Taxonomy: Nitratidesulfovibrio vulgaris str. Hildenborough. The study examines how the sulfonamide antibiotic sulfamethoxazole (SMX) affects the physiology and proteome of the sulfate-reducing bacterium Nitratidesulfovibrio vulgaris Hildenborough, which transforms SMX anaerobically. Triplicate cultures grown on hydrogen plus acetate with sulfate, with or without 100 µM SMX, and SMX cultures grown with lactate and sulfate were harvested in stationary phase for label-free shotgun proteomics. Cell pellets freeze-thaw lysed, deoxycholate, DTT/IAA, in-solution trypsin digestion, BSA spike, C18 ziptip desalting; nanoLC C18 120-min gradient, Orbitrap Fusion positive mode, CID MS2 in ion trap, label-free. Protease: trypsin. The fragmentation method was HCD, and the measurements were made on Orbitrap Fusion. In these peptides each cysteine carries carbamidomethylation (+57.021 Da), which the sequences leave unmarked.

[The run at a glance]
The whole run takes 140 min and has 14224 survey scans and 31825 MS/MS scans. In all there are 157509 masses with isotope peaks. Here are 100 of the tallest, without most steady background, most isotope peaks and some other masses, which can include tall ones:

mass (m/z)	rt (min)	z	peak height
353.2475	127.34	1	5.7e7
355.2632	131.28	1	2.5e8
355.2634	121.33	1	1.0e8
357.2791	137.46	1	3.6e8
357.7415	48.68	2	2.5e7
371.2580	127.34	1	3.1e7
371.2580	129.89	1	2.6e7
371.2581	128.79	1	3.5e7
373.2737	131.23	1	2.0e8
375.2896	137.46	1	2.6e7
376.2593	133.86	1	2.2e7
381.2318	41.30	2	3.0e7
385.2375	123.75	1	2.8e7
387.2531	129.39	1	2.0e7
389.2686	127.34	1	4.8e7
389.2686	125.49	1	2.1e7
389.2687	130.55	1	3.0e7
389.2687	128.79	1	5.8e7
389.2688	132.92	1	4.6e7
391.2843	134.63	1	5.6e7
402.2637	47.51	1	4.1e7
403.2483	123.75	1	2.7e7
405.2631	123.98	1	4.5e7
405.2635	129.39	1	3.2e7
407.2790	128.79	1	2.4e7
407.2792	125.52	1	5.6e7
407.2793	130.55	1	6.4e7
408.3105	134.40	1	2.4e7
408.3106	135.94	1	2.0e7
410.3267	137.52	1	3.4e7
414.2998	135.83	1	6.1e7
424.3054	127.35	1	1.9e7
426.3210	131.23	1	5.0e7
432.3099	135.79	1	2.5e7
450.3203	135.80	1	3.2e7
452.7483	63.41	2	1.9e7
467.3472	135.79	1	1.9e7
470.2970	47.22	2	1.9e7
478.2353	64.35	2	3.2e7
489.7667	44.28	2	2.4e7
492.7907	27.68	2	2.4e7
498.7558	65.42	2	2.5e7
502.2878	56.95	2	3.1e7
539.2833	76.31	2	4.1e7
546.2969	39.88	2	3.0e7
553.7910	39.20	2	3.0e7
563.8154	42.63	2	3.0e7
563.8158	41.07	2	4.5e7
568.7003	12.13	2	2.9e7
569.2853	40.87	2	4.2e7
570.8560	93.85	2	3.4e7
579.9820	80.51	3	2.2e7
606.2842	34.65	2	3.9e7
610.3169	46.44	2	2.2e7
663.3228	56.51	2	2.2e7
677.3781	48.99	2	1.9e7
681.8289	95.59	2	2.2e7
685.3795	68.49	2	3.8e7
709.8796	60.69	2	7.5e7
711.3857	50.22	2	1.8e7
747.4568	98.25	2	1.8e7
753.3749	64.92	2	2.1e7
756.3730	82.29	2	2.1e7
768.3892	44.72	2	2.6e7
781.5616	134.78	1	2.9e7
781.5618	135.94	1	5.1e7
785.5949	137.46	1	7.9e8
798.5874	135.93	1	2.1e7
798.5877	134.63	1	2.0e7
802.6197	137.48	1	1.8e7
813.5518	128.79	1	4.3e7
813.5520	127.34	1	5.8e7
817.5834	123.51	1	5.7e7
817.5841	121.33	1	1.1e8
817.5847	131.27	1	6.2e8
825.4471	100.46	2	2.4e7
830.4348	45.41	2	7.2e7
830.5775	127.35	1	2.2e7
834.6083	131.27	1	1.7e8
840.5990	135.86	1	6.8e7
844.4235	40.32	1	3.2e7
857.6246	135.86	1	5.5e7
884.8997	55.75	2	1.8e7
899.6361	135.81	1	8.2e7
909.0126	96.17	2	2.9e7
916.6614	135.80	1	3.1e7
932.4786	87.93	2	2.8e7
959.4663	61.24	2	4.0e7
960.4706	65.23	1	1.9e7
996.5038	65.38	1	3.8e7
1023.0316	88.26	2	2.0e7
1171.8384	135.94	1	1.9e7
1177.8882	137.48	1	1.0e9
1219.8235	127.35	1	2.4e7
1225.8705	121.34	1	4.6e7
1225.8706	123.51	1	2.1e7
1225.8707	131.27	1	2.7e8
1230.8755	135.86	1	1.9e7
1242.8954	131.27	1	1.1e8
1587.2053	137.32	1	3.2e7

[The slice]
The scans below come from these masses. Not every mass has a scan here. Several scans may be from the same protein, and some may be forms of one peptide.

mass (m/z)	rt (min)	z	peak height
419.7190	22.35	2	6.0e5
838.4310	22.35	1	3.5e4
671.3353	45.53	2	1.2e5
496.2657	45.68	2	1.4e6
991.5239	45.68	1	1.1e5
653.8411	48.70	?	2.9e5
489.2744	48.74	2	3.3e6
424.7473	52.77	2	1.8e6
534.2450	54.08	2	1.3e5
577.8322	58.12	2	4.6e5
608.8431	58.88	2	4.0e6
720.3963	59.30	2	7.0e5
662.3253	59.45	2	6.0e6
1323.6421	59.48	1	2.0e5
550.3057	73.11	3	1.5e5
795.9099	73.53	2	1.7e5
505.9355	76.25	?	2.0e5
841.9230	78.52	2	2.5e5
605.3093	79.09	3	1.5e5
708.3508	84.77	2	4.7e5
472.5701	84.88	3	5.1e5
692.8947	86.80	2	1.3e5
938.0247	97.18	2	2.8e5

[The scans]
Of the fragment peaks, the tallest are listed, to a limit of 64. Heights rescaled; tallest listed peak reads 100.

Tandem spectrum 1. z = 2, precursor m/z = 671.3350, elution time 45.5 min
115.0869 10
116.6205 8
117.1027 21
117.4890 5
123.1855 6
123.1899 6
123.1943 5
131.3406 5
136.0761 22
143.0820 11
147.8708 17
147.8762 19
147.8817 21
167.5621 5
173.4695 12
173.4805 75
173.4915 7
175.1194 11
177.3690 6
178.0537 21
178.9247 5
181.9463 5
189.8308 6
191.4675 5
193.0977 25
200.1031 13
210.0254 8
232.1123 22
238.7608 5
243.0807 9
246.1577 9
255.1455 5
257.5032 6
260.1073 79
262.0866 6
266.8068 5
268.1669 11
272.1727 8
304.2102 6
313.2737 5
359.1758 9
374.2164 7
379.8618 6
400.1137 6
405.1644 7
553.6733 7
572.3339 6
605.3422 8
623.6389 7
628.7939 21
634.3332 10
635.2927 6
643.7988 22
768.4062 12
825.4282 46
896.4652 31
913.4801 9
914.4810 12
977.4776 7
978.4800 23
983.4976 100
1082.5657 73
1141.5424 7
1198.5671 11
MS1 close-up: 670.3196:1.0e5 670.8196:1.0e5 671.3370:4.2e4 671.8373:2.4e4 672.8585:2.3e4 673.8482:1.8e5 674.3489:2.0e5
Interpreted peaks: 175.12: y1, 272.17: y2, 605.34: y5, 768.41: y6, 825.43: y7, 896.47: y8, 983.50: y9, 1082.57: y10, 260.11: b2, 359.18: b3, 255.15: y2-NH3, 232.11: a2, 136.08: immonium Y
Assignment: VCVSAGYAVYPR
Confidence in the match: firm, 99%
Competing matches: none
Likely also present: AAGYDDLM[Oxidation]IQAR/2 at m/z 670.32, with 143.08: b2, 200.10: b3, 246.16: y2, 374.22: y3, 634.33: y5, 977.48: y8

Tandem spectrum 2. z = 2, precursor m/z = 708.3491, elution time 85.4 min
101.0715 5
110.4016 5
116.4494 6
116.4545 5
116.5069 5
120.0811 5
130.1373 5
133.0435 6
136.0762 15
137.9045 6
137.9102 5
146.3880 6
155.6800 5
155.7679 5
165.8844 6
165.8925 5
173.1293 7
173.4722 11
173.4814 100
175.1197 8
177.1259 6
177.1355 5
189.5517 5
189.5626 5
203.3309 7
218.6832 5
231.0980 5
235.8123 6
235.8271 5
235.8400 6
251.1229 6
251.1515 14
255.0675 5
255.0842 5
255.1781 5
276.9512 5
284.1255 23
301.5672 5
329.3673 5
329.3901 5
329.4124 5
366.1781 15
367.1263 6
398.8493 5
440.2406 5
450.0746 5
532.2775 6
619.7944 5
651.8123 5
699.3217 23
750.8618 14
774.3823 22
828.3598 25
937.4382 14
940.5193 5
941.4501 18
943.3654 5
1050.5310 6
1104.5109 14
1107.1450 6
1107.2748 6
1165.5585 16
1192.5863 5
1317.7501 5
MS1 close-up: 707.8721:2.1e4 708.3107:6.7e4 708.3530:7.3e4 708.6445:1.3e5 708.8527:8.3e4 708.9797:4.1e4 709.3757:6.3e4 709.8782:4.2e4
Interpreted peaks: 175.12: y1, 774.38: y6, 937.44: y7, 1050.53: y8, 1165.56: y9, 651.81: y10 2+, 251.15: b2, 366.18: b3, 120.08: immonium F, 136.08: immonium Y
Assignment: LHDLYPFPEER
Confidence in the match: firm, 99%
Competing matches: none
Likely also present: EECGFPADLYLEGSDQHR/3 at m/z 708.31, with 440.24: y3, 699.32: y6, 828.36: y7, 941.45: y8, 1104.51: y9

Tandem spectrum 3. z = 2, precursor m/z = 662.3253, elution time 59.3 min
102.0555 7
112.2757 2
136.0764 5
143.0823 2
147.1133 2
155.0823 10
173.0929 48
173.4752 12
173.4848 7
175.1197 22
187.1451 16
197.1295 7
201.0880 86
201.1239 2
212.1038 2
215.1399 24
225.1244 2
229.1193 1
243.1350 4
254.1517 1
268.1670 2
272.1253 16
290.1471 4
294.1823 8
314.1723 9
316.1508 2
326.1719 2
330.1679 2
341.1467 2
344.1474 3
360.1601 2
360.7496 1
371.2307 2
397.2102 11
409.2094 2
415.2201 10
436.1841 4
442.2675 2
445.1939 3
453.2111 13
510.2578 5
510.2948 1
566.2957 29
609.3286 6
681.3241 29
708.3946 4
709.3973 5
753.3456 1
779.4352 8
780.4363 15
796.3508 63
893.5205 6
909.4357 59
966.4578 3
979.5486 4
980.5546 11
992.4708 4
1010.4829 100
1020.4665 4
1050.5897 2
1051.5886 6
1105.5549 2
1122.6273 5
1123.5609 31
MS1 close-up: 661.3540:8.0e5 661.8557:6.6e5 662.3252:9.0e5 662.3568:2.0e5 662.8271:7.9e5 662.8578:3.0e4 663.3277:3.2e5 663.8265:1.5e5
Interpreted peaks: 175.12: y1, 290.15: y2, 453.21: y3, 566.30: y4, 681.32: y5, 796.35: y6, 909.44: y7, 1010.48: y8, 1123.56: y9, 201.09: b2, 314.17: b3, 415.22: b4, 436.18: y3-NH3, 992.47: y8-H2O, 1105.55: y9-H2O, 397.21: b4-H2O, 510.29: b5-H2O, 173.09: a2, 187.15: internal-IT-CO, 197.13: internal-IT-H2O, 201.12: internal-LD-CO, 215.14: internal-IT, 225.12: internal-EI-H2O, 229.12: internal-LD, 243.14: internal-EI, 330.17: internal-TLD, 344.15: internal-LDD, 445.19: internal-TLDD, 102.06: immonium E, 136.08: immonium Y
Assignment: AEITLDDIYDR
Confidence in the match: firm, 99%
Competing matches: none
Likely also present: AEAASIAVVTDFK/2 at m/z 661.35, with 147.11: y1, 272.13: b3, 294.18: y2, 409.21: y3, 510.26: y4, 609.33: y5, 708.39: y6, 779.44: y7, 979.55: y9, 1050.59: y10

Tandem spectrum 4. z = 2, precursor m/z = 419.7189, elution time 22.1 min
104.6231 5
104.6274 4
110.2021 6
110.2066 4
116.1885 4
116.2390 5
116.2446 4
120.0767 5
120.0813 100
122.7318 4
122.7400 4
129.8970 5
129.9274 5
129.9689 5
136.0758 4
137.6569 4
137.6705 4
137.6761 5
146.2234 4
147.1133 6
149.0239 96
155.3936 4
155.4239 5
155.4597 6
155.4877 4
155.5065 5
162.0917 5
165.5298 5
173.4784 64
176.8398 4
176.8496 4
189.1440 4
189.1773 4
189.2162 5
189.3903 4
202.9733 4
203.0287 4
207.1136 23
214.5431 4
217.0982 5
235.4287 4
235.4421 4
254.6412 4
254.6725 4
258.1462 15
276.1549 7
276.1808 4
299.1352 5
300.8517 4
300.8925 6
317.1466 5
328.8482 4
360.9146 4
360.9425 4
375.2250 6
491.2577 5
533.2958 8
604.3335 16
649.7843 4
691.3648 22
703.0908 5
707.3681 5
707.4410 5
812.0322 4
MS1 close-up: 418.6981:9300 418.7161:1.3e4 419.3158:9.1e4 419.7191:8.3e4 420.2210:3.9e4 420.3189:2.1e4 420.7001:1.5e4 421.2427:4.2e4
Interpreted peaks: 147.11: y1, 276.15: y2, 375.23: y3, 533.30: y5, 604.33: y6, 691.36: y7, 258.15: y2-H2O, 217.10: b2-H2O, 207.11: a2, 317.15: internal-SASA, 120.08: immonium F
Assignment: FSASAVEK
Confidence in the match: firm, 99%
Competing matches: none

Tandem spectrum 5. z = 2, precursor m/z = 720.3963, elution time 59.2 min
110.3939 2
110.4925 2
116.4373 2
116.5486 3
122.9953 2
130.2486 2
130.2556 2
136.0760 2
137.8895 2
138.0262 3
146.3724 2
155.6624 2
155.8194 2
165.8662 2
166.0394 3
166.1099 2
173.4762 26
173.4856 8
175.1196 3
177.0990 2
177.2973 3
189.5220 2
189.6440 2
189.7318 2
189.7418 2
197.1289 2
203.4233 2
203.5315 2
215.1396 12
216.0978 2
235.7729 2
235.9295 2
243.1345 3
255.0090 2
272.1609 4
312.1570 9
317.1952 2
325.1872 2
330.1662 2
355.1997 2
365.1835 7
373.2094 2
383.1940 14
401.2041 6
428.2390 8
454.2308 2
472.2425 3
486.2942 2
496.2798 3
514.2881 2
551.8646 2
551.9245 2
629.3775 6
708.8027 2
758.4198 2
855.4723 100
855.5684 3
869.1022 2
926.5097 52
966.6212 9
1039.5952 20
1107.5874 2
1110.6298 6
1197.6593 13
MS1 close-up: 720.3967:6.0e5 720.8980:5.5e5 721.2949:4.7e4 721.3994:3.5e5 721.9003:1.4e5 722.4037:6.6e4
Interpreted peaks: 175.12: y1, 317.20: y3, 629.38: y6, 758.42: y7, 855.47: y8, 428.24: y8 2+, 926.51: y9, 1039.60: y10, 1110.63: y11, 1197.66: y12, 243.13: b2, 330.17: b3, 401.20: b4, 514.29: b5, 312.16: b3-H2O, 383.19: b4-H2O, 496.28: b5-H2O, 215.14: a2, 373.21: a4, 486.29: a5, 272.16: internal-LSA
Assignment: ELSALAPEQALAAR
Confidence in the match: firm, 99%
Competing matches: none

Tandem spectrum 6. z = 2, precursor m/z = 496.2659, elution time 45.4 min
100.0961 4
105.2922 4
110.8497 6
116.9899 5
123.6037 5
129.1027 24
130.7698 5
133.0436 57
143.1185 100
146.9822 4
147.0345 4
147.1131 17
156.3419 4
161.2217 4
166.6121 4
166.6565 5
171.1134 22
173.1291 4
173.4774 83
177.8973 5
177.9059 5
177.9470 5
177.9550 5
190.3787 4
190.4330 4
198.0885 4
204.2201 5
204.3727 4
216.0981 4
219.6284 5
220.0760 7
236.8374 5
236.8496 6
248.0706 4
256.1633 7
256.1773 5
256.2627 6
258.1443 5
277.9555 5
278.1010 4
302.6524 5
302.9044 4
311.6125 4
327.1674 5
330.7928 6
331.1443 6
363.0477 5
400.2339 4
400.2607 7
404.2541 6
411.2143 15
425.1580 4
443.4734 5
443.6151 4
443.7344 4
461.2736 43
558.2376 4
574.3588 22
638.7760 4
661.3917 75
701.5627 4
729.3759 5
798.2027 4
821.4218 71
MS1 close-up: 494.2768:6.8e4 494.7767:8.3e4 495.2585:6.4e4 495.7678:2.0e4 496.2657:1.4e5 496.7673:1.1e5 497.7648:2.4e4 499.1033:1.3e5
Interpreted peaks: 147.11: y1, 404.25: y4, 461.27: y5, 574.36: y6, 661.39: y7, 821.42: y8, 411.21: y8 2+, 171.11: b2, 331.14: b3, 129.10: y1-H2O, 143.12: a2, 198.09: internal-GSA-H2O, 216.10: internal-GSA, 220.08: internal-CS-CO, 248.07: internal-CS, 258.14: internal-SLG, 133.04: immonium C(cam)
Assignment: GLCSLGSAVK
Confidence in the match: firm, 99%
Competing matches: none

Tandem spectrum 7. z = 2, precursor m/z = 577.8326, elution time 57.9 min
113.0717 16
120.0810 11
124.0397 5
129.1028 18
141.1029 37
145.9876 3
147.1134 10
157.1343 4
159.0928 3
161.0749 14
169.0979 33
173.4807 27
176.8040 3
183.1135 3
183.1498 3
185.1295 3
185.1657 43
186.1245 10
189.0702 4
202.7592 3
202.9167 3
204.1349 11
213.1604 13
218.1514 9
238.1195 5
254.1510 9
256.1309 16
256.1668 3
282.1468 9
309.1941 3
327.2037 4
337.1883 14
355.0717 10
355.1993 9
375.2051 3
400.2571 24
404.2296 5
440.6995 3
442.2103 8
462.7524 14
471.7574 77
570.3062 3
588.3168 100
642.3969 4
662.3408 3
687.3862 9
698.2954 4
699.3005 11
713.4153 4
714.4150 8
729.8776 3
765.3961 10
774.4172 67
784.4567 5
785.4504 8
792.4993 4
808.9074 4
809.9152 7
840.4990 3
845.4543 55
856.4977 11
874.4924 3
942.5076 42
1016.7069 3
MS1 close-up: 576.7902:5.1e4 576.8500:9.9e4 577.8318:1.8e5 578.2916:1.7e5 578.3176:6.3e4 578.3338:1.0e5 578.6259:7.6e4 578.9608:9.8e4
Interpreted peaks: 147.11: y1, 218.15: y2, 404.23: y3, 588.32: y5, 687.39: y6, 774.42: y7, 845.45: y8, 942.51: y9, 471.76: y9 2+, 213.16: b2, 129.10: y1-H2O, 570.31: y5-H2O, 462.75: y9-H2O 2+, 185.17: a2, 141.10: internal-PA-CO, 169.10: internal-PA, 238.12: internal-PAS-H2O, 256.13: internal-PAS, 355.20: internal-VPAS, 442.21: internal-PSWA, 159.09: immonium W
Assignment: LVPASVPSWAK
Confidence in the match: firm, 99%
Competing matches: none

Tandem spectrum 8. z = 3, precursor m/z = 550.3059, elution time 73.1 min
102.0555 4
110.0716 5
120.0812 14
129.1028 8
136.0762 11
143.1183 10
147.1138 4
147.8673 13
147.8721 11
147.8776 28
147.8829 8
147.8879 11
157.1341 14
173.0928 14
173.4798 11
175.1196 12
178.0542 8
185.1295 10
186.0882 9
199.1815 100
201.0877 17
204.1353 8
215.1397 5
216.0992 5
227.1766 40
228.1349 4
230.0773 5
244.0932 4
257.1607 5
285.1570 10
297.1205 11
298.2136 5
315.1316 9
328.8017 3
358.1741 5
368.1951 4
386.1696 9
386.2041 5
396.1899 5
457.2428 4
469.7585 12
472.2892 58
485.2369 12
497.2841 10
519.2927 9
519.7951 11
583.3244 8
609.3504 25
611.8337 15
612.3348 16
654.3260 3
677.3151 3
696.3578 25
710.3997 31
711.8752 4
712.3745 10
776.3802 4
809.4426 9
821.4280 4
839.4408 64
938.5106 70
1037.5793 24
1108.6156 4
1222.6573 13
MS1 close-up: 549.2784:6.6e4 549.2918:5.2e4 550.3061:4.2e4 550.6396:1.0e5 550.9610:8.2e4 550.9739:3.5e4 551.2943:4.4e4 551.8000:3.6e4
Interpreted peaks: 175.12: y1, 472.29: y4, 609.35: y5, 710.40: y6, 839.44: y7, 938.51: y8, 469.76: y8 2+, 1037.58: y9, 519.29: y9 2+, 1108.62: y10, 583.32: y11 2+, 1222.66: y12, 611.83: y12 2+, 711.88: y14 2+, 227.18: b2, 298.21: b3, 612.33: b7, 228.13: y4-NH3 2+, 821.43: y7-H2O, 199.18: a2, 157.13: internal-LA-CO, 173.09: internal-AE-CO, 185.13: internal-LA, 186.09: internal-GGA, 201.09: internal-AE, 244.09: internal-EGG, 285.16: internal-GGAV, 315.13: internal-AEGG, 102.06: immonium E, 110.07: immonium H, 519.80: y9 2+ iso1
Assignment: ILAEGGAVVETHPLSR
Confidence in the match: firm, 99%
Competing matches: none

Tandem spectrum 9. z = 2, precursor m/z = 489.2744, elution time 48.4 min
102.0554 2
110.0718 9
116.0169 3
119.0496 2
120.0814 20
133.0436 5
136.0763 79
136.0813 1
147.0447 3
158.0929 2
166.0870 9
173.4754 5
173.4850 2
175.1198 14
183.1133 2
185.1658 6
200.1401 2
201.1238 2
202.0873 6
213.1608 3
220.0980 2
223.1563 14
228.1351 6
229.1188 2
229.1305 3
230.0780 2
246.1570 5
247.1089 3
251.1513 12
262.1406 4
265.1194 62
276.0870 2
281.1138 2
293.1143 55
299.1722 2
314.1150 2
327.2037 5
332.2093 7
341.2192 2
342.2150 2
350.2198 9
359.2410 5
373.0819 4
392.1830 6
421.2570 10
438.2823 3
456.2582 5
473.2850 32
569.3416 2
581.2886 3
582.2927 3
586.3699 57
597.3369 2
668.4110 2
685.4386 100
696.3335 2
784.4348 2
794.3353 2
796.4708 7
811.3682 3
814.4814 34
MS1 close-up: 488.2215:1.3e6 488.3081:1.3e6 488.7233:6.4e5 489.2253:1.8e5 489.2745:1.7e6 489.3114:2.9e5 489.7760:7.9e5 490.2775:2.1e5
Interpreted peaks: 175.12: y1, 246.16: y2, 359.24: y3, 473.29: y4, 586.37: y5, 685.44: y6, 814.48: y7, 293.11: b2, 392.18: b3, 158.09: y1-NH3, 229.13: y2-NH3, 342.22: y3-NH3, 456.26: y4-NH3, 569.34: y5-NH3, 668.41: y6-NH3, 796.47: y7-H2O, 265.12: a2, 185.17: internal-VI-CO, 200.14: internal-IN-CO, 201.12: internal-EV-CO, 213.16: internal-VI, 228.14: internal-IN, 229.12: internal-EV, 299.17: internal-NLA, 327.20: internal-VIN, 341.22: internal-INL, 102.06: immonium E, 136.08: immonium Y
Assignment: YEVINLAR
Confidence in the match: firm, 99%
Competing matches: none

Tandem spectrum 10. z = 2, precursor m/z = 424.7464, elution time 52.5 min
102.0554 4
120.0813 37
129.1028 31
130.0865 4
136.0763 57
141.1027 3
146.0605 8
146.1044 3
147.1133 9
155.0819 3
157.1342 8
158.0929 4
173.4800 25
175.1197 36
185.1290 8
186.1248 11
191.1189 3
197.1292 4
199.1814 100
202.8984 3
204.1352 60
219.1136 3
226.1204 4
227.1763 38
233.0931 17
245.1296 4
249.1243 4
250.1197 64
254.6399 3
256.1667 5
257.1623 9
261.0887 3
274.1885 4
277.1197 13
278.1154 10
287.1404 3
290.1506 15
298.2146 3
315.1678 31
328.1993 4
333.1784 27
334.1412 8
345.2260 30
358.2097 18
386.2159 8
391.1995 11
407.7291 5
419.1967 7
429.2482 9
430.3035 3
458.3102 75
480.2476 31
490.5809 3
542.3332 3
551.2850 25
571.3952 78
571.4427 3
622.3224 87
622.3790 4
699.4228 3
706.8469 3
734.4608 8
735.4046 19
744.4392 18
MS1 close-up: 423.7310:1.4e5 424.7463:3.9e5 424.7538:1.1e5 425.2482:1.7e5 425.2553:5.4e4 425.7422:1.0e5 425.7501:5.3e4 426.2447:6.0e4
Interpreted peaks: 147.11: y1, 204.14: y2, 333.18: y3, 480.25: y4, 551.29: y5, 622.32: y6, 735.40: y7, 227.18: b2, 298.21: b3, 129.10: y1-H2O, 130.09: y1-NH3, 186.12: y2-H2O, 315.17: y3-H2O, 199.18: a2, 157.13: internal-LA-CO, 185.13: internal-LA, 191.12: internal-AF-CO, 219.11: internal-AF, 249.12: internal-FE-CO, 256.17: internal-LAA, 277.12: internal-FE, 290.15: internal-AAF, 334.14: internal-FEG, 419.20: internal-AAFE, 102.06: immonium E, 120.08: immonium F
Assignment: LLAAFEGK
Confidence in the match: firm, 99%
Competing matches: none
Likely also present: NYLLAVR/2 at m/z 424.75, with 175.12: y1, 274.19: y2, 278.12: b2, 345.23: y3, 391.20: b3, 458.31: y4, 571.40: y5, 734.46: y6

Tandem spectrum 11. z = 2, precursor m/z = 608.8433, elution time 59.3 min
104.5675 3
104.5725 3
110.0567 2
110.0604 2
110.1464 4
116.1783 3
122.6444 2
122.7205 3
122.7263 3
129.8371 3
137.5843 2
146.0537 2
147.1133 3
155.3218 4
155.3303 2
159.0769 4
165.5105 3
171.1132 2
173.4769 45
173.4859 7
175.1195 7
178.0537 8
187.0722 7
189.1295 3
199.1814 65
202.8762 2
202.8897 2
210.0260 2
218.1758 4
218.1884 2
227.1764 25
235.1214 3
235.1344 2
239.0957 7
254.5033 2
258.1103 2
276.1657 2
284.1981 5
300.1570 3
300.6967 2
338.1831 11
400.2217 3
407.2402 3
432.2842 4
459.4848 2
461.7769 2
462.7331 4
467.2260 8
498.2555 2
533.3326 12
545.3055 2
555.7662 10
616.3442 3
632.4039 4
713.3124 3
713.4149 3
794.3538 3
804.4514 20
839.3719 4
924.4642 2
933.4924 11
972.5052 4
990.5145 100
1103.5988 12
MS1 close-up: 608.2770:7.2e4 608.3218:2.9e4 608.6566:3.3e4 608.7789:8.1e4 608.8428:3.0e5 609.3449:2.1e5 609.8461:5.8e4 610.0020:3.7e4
Interpreted peaks: 147.11: y1, 432.28: y4, 533.33: y5, 632.40: y6, 804.45: y8, 933.49: y9, 990.51: y10, 1103.60: y11, 227.18: b2, 284.20: b3, 972.51: y10-H2O, 199.18: a2, 159.08: internal-GE-CO, 171.11: internal-LG, 187.07: internal-GE, 300.16: internal-LGE
Assignment: ILGEGDVTTAIK
Confidence in the match: firm, 99%
Competing matches: none

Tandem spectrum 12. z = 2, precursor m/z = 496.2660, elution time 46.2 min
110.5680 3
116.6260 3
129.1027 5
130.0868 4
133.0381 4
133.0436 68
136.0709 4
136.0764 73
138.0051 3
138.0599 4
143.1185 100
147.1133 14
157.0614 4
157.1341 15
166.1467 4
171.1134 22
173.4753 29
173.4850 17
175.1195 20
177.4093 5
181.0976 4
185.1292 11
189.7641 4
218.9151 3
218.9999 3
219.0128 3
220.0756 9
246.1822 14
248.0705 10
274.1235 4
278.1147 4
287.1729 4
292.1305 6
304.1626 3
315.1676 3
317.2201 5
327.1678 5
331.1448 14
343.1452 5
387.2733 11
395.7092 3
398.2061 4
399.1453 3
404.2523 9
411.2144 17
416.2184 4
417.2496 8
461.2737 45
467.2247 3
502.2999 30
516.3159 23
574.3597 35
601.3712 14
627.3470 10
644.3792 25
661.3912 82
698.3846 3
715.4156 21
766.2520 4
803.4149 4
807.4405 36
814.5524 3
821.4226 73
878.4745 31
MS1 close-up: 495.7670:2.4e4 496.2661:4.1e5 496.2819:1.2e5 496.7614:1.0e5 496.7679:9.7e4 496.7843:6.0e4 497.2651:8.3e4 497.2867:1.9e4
Same precursor as scan 6. The peaks in common include scan 6's b3, y1, y4, y5, y6, y7, y8 and y8 2+.
Interpreted peaks: 147.11: y1, 246.18: y2, 317.22: y3, 404.25: y4, 461.27: y5, 574.36: y6, 661.39: y7, 821.42: y8, 411.21: y8 2+, 171.11: b2, 331.14: b3, 129.10: y1-H2O, 130.09: y1-NH3, 803.41: y8-H2O, 143.12: a2, 220.08: internal-CS-CO, 248.07: internal-CS, 274.12: internal-LC, 315.17: internal-GSAV, 133.04: immonium C(cam)
Assignment: GLCSLGSAVK
Confidence in the match: firm, 99%
Competing matches: none
Likely also present: LAYQVLER/2 at m/z 496.28, with 175.12: y1, 185.13: b2, 304.16: y2, 417.25: y3, 516.32: y4, 644.38: y5, 807.44: y6, 878.47: y7

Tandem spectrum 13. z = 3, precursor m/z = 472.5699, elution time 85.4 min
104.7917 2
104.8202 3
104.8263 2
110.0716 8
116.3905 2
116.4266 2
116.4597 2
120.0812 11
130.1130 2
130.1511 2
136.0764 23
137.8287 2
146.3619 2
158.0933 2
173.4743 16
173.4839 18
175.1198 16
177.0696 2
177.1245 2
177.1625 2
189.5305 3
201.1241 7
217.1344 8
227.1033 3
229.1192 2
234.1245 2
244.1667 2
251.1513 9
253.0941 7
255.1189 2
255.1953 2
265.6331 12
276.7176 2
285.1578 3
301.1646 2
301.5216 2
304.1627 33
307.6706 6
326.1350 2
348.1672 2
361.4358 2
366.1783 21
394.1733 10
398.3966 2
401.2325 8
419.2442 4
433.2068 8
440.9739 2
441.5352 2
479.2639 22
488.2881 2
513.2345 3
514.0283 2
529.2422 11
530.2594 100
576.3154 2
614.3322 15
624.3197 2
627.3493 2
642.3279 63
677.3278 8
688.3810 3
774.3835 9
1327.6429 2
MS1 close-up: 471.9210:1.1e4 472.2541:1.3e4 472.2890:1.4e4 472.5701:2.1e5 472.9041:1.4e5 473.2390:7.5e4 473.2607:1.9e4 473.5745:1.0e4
The same neutral mass as scan 2, in a different charge state and at about the same time. The peaks in common include that scan's b2, b3, y1 and y6.
Interpreted peaks: 175.12: y1, 304.16: y2, 433.21: y3, 530.26: y4, 265.63: y4 2+, 677.33: y5, 774.38: y6, 251.15: b2, 366.18: b3, 479.26: b4, 642.33: b5, 158.09: y1-NH3, 513.23: y4-NH3, 348.17: b3-H2O, 624.32: b5-H2O, 614.33: a5, 201.12: internal-DL-CO, 227.10: internal-PE, 229.12: internal-DL, 253.09: internal-HD, 529.24: internal-HDLY, 110.07: immonium H, 120.08: immonium F, 136.08: immonium Y
Assignment: LHDLYPFPEER
Confidence in the match: firm, 99%
Competing matches: none

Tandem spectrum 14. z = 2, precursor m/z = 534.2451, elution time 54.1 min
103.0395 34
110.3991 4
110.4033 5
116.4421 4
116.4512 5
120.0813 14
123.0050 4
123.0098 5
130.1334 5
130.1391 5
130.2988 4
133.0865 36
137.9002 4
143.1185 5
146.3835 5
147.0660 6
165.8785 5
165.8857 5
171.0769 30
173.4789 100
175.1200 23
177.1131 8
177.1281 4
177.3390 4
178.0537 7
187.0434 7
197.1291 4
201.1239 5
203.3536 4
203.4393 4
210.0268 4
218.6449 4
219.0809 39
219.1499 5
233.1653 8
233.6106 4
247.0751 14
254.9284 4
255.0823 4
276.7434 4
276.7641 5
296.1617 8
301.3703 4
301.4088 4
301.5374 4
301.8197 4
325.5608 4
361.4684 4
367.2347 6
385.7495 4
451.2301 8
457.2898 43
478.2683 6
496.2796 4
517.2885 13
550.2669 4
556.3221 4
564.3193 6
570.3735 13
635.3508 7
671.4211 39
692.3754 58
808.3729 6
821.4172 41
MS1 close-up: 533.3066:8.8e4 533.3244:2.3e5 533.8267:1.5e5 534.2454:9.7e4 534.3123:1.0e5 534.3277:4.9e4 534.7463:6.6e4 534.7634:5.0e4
Interpreted peaks: 175.12: y1, 451.23: y3, 564.32: y4, 635.35: y5, 692.38: y6, 821.42: y7, 247.08: b2, 219.08: a2, 120.08: immonium F
Assignment: DMEGALFER
Confidence in the match: firm, 99%
Competing matches: none

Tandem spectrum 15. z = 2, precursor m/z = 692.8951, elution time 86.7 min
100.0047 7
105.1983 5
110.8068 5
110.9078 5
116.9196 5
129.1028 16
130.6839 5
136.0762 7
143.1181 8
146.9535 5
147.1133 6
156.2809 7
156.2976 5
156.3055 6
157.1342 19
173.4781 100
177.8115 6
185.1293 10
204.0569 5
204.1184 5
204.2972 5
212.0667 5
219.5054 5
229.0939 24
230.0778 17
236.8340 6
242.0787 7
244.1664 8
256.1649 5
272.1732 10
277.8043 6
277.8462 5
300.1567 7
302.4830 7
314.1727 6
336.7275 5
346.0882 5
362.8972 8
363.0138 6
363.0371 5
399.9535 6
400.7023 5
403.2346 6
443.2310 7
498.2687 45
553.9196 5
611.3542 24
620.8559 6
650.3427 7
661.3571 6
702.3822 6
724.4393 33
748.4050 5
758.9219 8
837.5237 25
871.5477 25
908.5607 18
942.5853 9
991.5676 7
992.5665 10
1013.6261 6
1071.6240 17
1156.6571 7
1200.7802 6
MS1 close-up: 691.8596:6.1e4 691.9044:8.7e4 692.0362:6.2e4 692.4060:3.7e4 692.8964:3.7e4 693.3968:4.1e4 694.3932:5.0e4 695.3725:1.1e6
Interpreted peaks: 272.17: y2, 498.27: y4, 611.35: y5, 724.44: y6, 837.52: y7, 908.56: y8, 1071.62: y9, 185.13: b2, 314.17: b3, 661.36: b6, 157.13: a2, 136.08: immonium Y
Assignment: ALEYALLLPEPR
Confidence in the match: firm, 99%
Competing matches: none

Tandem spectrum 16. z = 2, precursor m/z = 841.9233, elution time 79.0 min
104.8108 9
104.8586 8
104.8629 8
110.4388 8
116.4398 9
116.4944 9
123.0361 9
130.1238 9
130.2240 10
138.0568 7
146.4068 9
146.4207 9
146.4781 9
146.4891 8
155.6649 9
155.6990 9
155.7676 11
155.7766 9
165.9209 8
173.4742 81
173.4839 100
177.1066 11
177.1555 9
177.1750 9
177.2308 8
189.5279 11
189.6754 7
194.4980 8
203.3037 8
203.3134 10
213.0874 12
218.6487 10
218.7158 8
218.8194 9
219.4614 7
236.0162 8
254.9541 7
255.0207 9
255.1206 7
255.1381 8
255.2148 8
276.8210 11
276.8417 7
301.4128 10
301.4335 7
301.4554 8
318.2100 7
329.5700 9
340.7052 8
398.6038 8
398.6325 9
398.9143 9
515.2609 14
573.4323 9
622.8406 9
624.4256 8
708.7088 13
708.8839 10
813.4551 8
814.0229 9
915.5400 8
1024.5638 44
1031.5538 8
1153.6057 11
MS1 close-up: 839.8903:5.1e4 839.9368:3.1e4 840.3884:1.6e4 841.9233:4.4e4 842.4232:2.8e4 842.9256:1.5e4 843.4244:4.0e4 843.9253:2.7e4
Interpreted peaks: 515.26: y5, 1024.56: y9, 1153.61: y10
Assignment: EAETVEPLWLPGEGR
Confidence in the match: tentative, 60%
Competing matches: none of these (tentative, 40%)

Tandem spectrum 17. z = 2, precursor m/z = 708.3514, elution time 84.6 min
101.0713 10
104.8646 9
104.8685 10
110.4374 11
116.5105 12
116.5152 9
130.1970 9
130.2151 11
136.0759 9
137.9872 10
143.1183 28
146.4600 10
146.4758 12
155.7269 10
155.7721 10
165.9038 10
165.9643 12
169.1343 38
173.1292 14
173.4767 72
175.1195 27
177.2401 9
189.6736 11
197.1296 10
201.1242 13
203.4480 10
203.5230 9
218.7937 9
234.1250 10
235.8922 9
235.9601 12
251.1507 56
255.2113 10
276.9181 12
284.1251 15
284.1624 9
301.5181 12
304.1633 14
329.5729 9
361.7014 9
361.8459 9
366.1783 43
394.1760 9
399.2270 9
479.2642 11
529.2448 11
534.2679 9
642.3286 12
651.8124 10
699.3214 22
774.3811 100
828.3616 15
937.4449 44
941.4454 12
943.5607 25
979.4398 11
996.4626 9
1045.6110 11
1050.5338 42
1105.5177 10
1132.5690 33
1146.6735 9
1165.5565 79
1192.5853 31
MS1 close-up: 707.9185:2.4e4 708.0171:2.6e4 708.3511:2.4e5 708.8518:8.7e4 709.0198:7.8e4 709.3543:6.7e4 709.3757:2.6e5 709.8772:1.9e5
The same neutral mass as scan 13, in a different charge state. The peaks in common include scan 13's b2, b3, b4, b5, y1, y2 and y6.
Interpreted peaks: 175.12: y1, 304.16: y2, 774.38: y6, 937.44: y7, 1050.53: y8, 1165.56: y9, 651.81: y10 2+, 251.15: b2, 366.18: b3, 479.26: b4, 642.33: b5, 529.24: internal-HDLY, 136.08: immonium Y
Assignment: LHDLYPFPEER
Confidence in the match: firm, 99%
Competing matches: none

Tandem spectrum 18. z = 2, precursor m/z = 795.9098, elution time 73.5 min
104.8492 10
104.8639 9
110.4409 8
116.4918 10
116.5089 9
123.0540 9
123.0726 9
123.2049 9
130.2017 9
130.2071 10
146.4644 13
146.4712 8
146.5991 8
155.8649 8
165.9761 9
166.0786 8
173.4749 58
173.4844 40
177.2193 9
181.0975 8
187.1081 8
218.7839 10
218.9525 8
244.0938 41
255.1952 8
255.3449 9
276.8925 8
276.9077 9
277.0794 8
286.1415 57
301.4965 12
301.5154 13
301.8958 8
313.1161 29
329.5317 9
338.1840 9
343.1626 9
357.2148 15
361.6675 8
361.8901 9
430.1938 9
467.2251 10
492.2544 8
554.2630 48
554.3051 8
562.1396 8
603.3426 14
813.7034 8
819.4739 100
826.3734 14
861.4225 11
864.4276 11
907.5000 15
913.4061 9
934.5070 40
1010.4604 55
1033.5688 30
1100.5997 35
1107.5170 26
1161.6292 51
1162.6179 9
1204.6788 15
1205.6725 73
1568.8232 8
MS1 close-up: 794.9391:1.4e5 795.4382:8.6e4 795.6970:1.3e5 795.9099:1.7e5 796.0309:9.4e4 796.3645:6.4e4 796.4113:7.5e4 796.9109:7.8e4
Interpreted peaks: 338.18: y2, 819.47: y7, 934.51: y8, 1033.57: y9, 1161.63: y10, 430.19: b5, 313.12: b4-H2O, 343.16: internal-QVD
Assignment: DASGVQVDPLTGLYR
Confidence in the match: good, 90%
Competing matches: none

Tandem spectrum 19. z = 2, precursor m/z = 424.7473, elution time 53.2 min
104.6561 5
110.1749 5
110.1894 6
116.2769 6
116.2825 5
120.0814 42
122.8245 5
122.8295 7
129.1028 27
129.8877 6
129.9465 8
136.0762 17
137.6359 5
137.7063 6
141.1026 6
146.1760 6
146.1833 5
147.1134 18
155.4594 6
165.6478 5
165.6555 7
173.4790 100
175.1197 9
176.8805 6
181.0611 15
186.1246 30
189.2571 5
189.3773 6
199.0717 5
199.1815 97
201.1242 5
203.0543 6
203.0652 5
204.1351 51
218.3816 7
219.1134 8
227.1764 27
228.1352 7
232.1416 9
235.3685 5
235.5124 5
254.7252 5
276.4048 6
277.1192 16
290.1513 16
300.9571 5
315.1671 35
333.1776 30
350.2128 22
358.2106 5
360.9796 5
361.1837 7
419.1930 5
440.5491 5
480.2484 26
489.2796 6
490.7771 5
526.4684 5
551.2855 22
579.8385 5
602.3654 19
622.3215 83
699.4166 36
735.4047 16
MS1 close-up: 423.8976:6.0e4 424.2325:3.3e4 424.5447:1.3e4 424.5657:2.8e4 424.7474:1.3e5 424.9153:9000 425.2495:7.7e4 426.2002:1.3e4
Same precursor as scan 10. Recurring here: scan 10's b2, y1, y2, y3, y4, y5, y6 and y7.
Interpreted peaks: 147.11: y1, 204.14: y2, 333.18: y3, 480.25: y4, 551.29: y5, 622.32: y6, 735.40: y7, 227.18: b2, 129.10: y1-H2O, 186.12: y2-H2O, 315.17: y3-H2O, 199.18: a2, 219.11: internal-AF, 277.12: internal-FE, 290.15: internal-AAF, 419.19: internal-AAFE, 120.08: immonium F
Assignment: LLAAFEGK
Confidence in the match: firm, 99%
Competing matches: none

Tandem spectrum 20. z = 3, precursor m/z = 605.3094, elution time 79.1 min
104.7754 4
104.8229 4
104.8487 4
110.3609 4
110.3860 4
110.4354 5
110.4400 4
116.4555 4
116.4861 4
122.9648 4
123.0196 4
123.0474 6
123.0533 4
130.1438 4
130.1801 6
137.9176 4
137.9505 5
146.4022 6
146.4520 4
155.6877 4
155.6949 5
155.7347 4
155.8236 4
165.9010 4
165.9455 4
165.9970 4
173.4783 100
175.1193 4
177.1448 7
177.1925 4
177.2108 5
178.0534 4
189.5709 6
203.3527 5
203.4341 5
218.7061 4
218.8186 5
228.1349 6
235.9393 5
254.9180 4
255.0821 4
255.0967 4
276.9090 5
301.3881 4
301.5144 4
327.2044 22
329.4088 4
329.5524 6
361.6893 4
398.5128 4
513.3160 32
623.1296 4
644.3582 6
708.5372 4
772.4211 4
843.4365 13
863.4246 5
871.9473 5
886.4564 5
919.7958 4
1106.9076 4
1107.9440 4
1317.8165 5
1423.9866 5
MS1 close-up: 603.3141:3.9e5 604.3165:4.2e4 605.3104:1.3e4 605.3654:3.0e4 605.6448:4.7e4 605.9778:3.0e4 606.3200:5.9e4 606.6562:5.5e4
Interpreted peaks: 175.12: y1, 513.32: y4, 644.36: y5, 772.42: y6, 886.46: y8, 843.44: y16 2+, 871.95: y17 2+, 863.42: y17-NH3 2+
Assignment: AGGGVRPGFEGGQMPLQR
Confidence in the match: good, 90%
Competing matches: none

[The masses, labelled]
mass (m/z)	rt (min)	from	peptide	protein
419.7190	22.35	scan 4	FSASAVEK	rplO
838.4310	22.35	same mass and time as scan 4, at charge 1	FSASAVEK	rplO
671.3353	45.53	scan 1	VCVSAGYAVYPR	TPR/GGDEF domain protein (Q727U1)
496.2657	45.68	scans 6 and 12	GLCSLGSAVK	rplO
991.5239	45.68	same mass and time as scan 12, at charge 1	GLCSLGSAVK	rplO
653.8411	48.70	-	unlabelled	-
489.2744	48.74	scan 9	YEVINLAR	rplO
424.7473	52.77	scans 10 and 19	LLAAFEGK	rplO
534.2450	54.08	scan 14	DMEGALFER	TPR/GGDEF domain protein (Q727U1)
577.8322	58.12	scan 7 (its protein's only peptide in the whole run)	LVPASVPSWAK	Lipoprotein, putative (Q728S9) (rests on one peptide)
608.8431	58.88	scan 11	ILGEGDVTTAIK	rplO
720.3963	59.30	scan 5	ELSALAPEQALAAR	TPR/GGDEF domain protein (Q727U1)
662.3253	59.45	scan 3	AEITLDDIYDR	rplO
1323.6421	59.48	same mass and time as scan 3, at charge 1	AEITLDDIYDR	rplO
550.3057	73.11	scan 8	ILAEGGAVVETHPLSR	TPR/GGDEF domain protein (Q727U1)
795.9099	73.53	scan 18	DASGVQVDPLTGLYR	TPR/GGDEF domain protein (Q727U1)
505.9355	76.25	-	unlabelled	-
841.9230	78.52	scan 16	EAETVEPLWLPGEGR (uncertain)	TPR/GGDEF domain protein (Q727U1), if the peptide is right
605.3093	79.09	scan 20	AGGGVRPGFEGGQMPLQR	rplO
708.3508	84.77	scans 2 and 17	LHDLYPFPEER	rplO
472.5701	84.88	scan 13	LHDLYPFPEER	rplO
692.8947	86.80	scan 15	ALEYALLLPEPR	TPR/GGDEF domain protein (Q727U1)
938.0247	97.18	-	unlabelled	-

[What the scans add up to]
- Scans 1, 5, 8, 14, 15 and 18: 6 peptides of TPR/GGDEF domain protein (DVU_2763, Q727U1). These scans cover residues 287-300, 345-365, 402-417, 503-517 and 640-651 of its 891 residues. Scan 16 may belong here too.
- Scans 2, 3, 4, 6, 9, 10, 11, 12, 13, 17, 19 and 20: 8 peptides of Large ribosomal subunit protein uL15 (rplO, Q72CG1). These scans cover residues 3-13, 42-59, 74-122 and 128-135 of its 148 residues.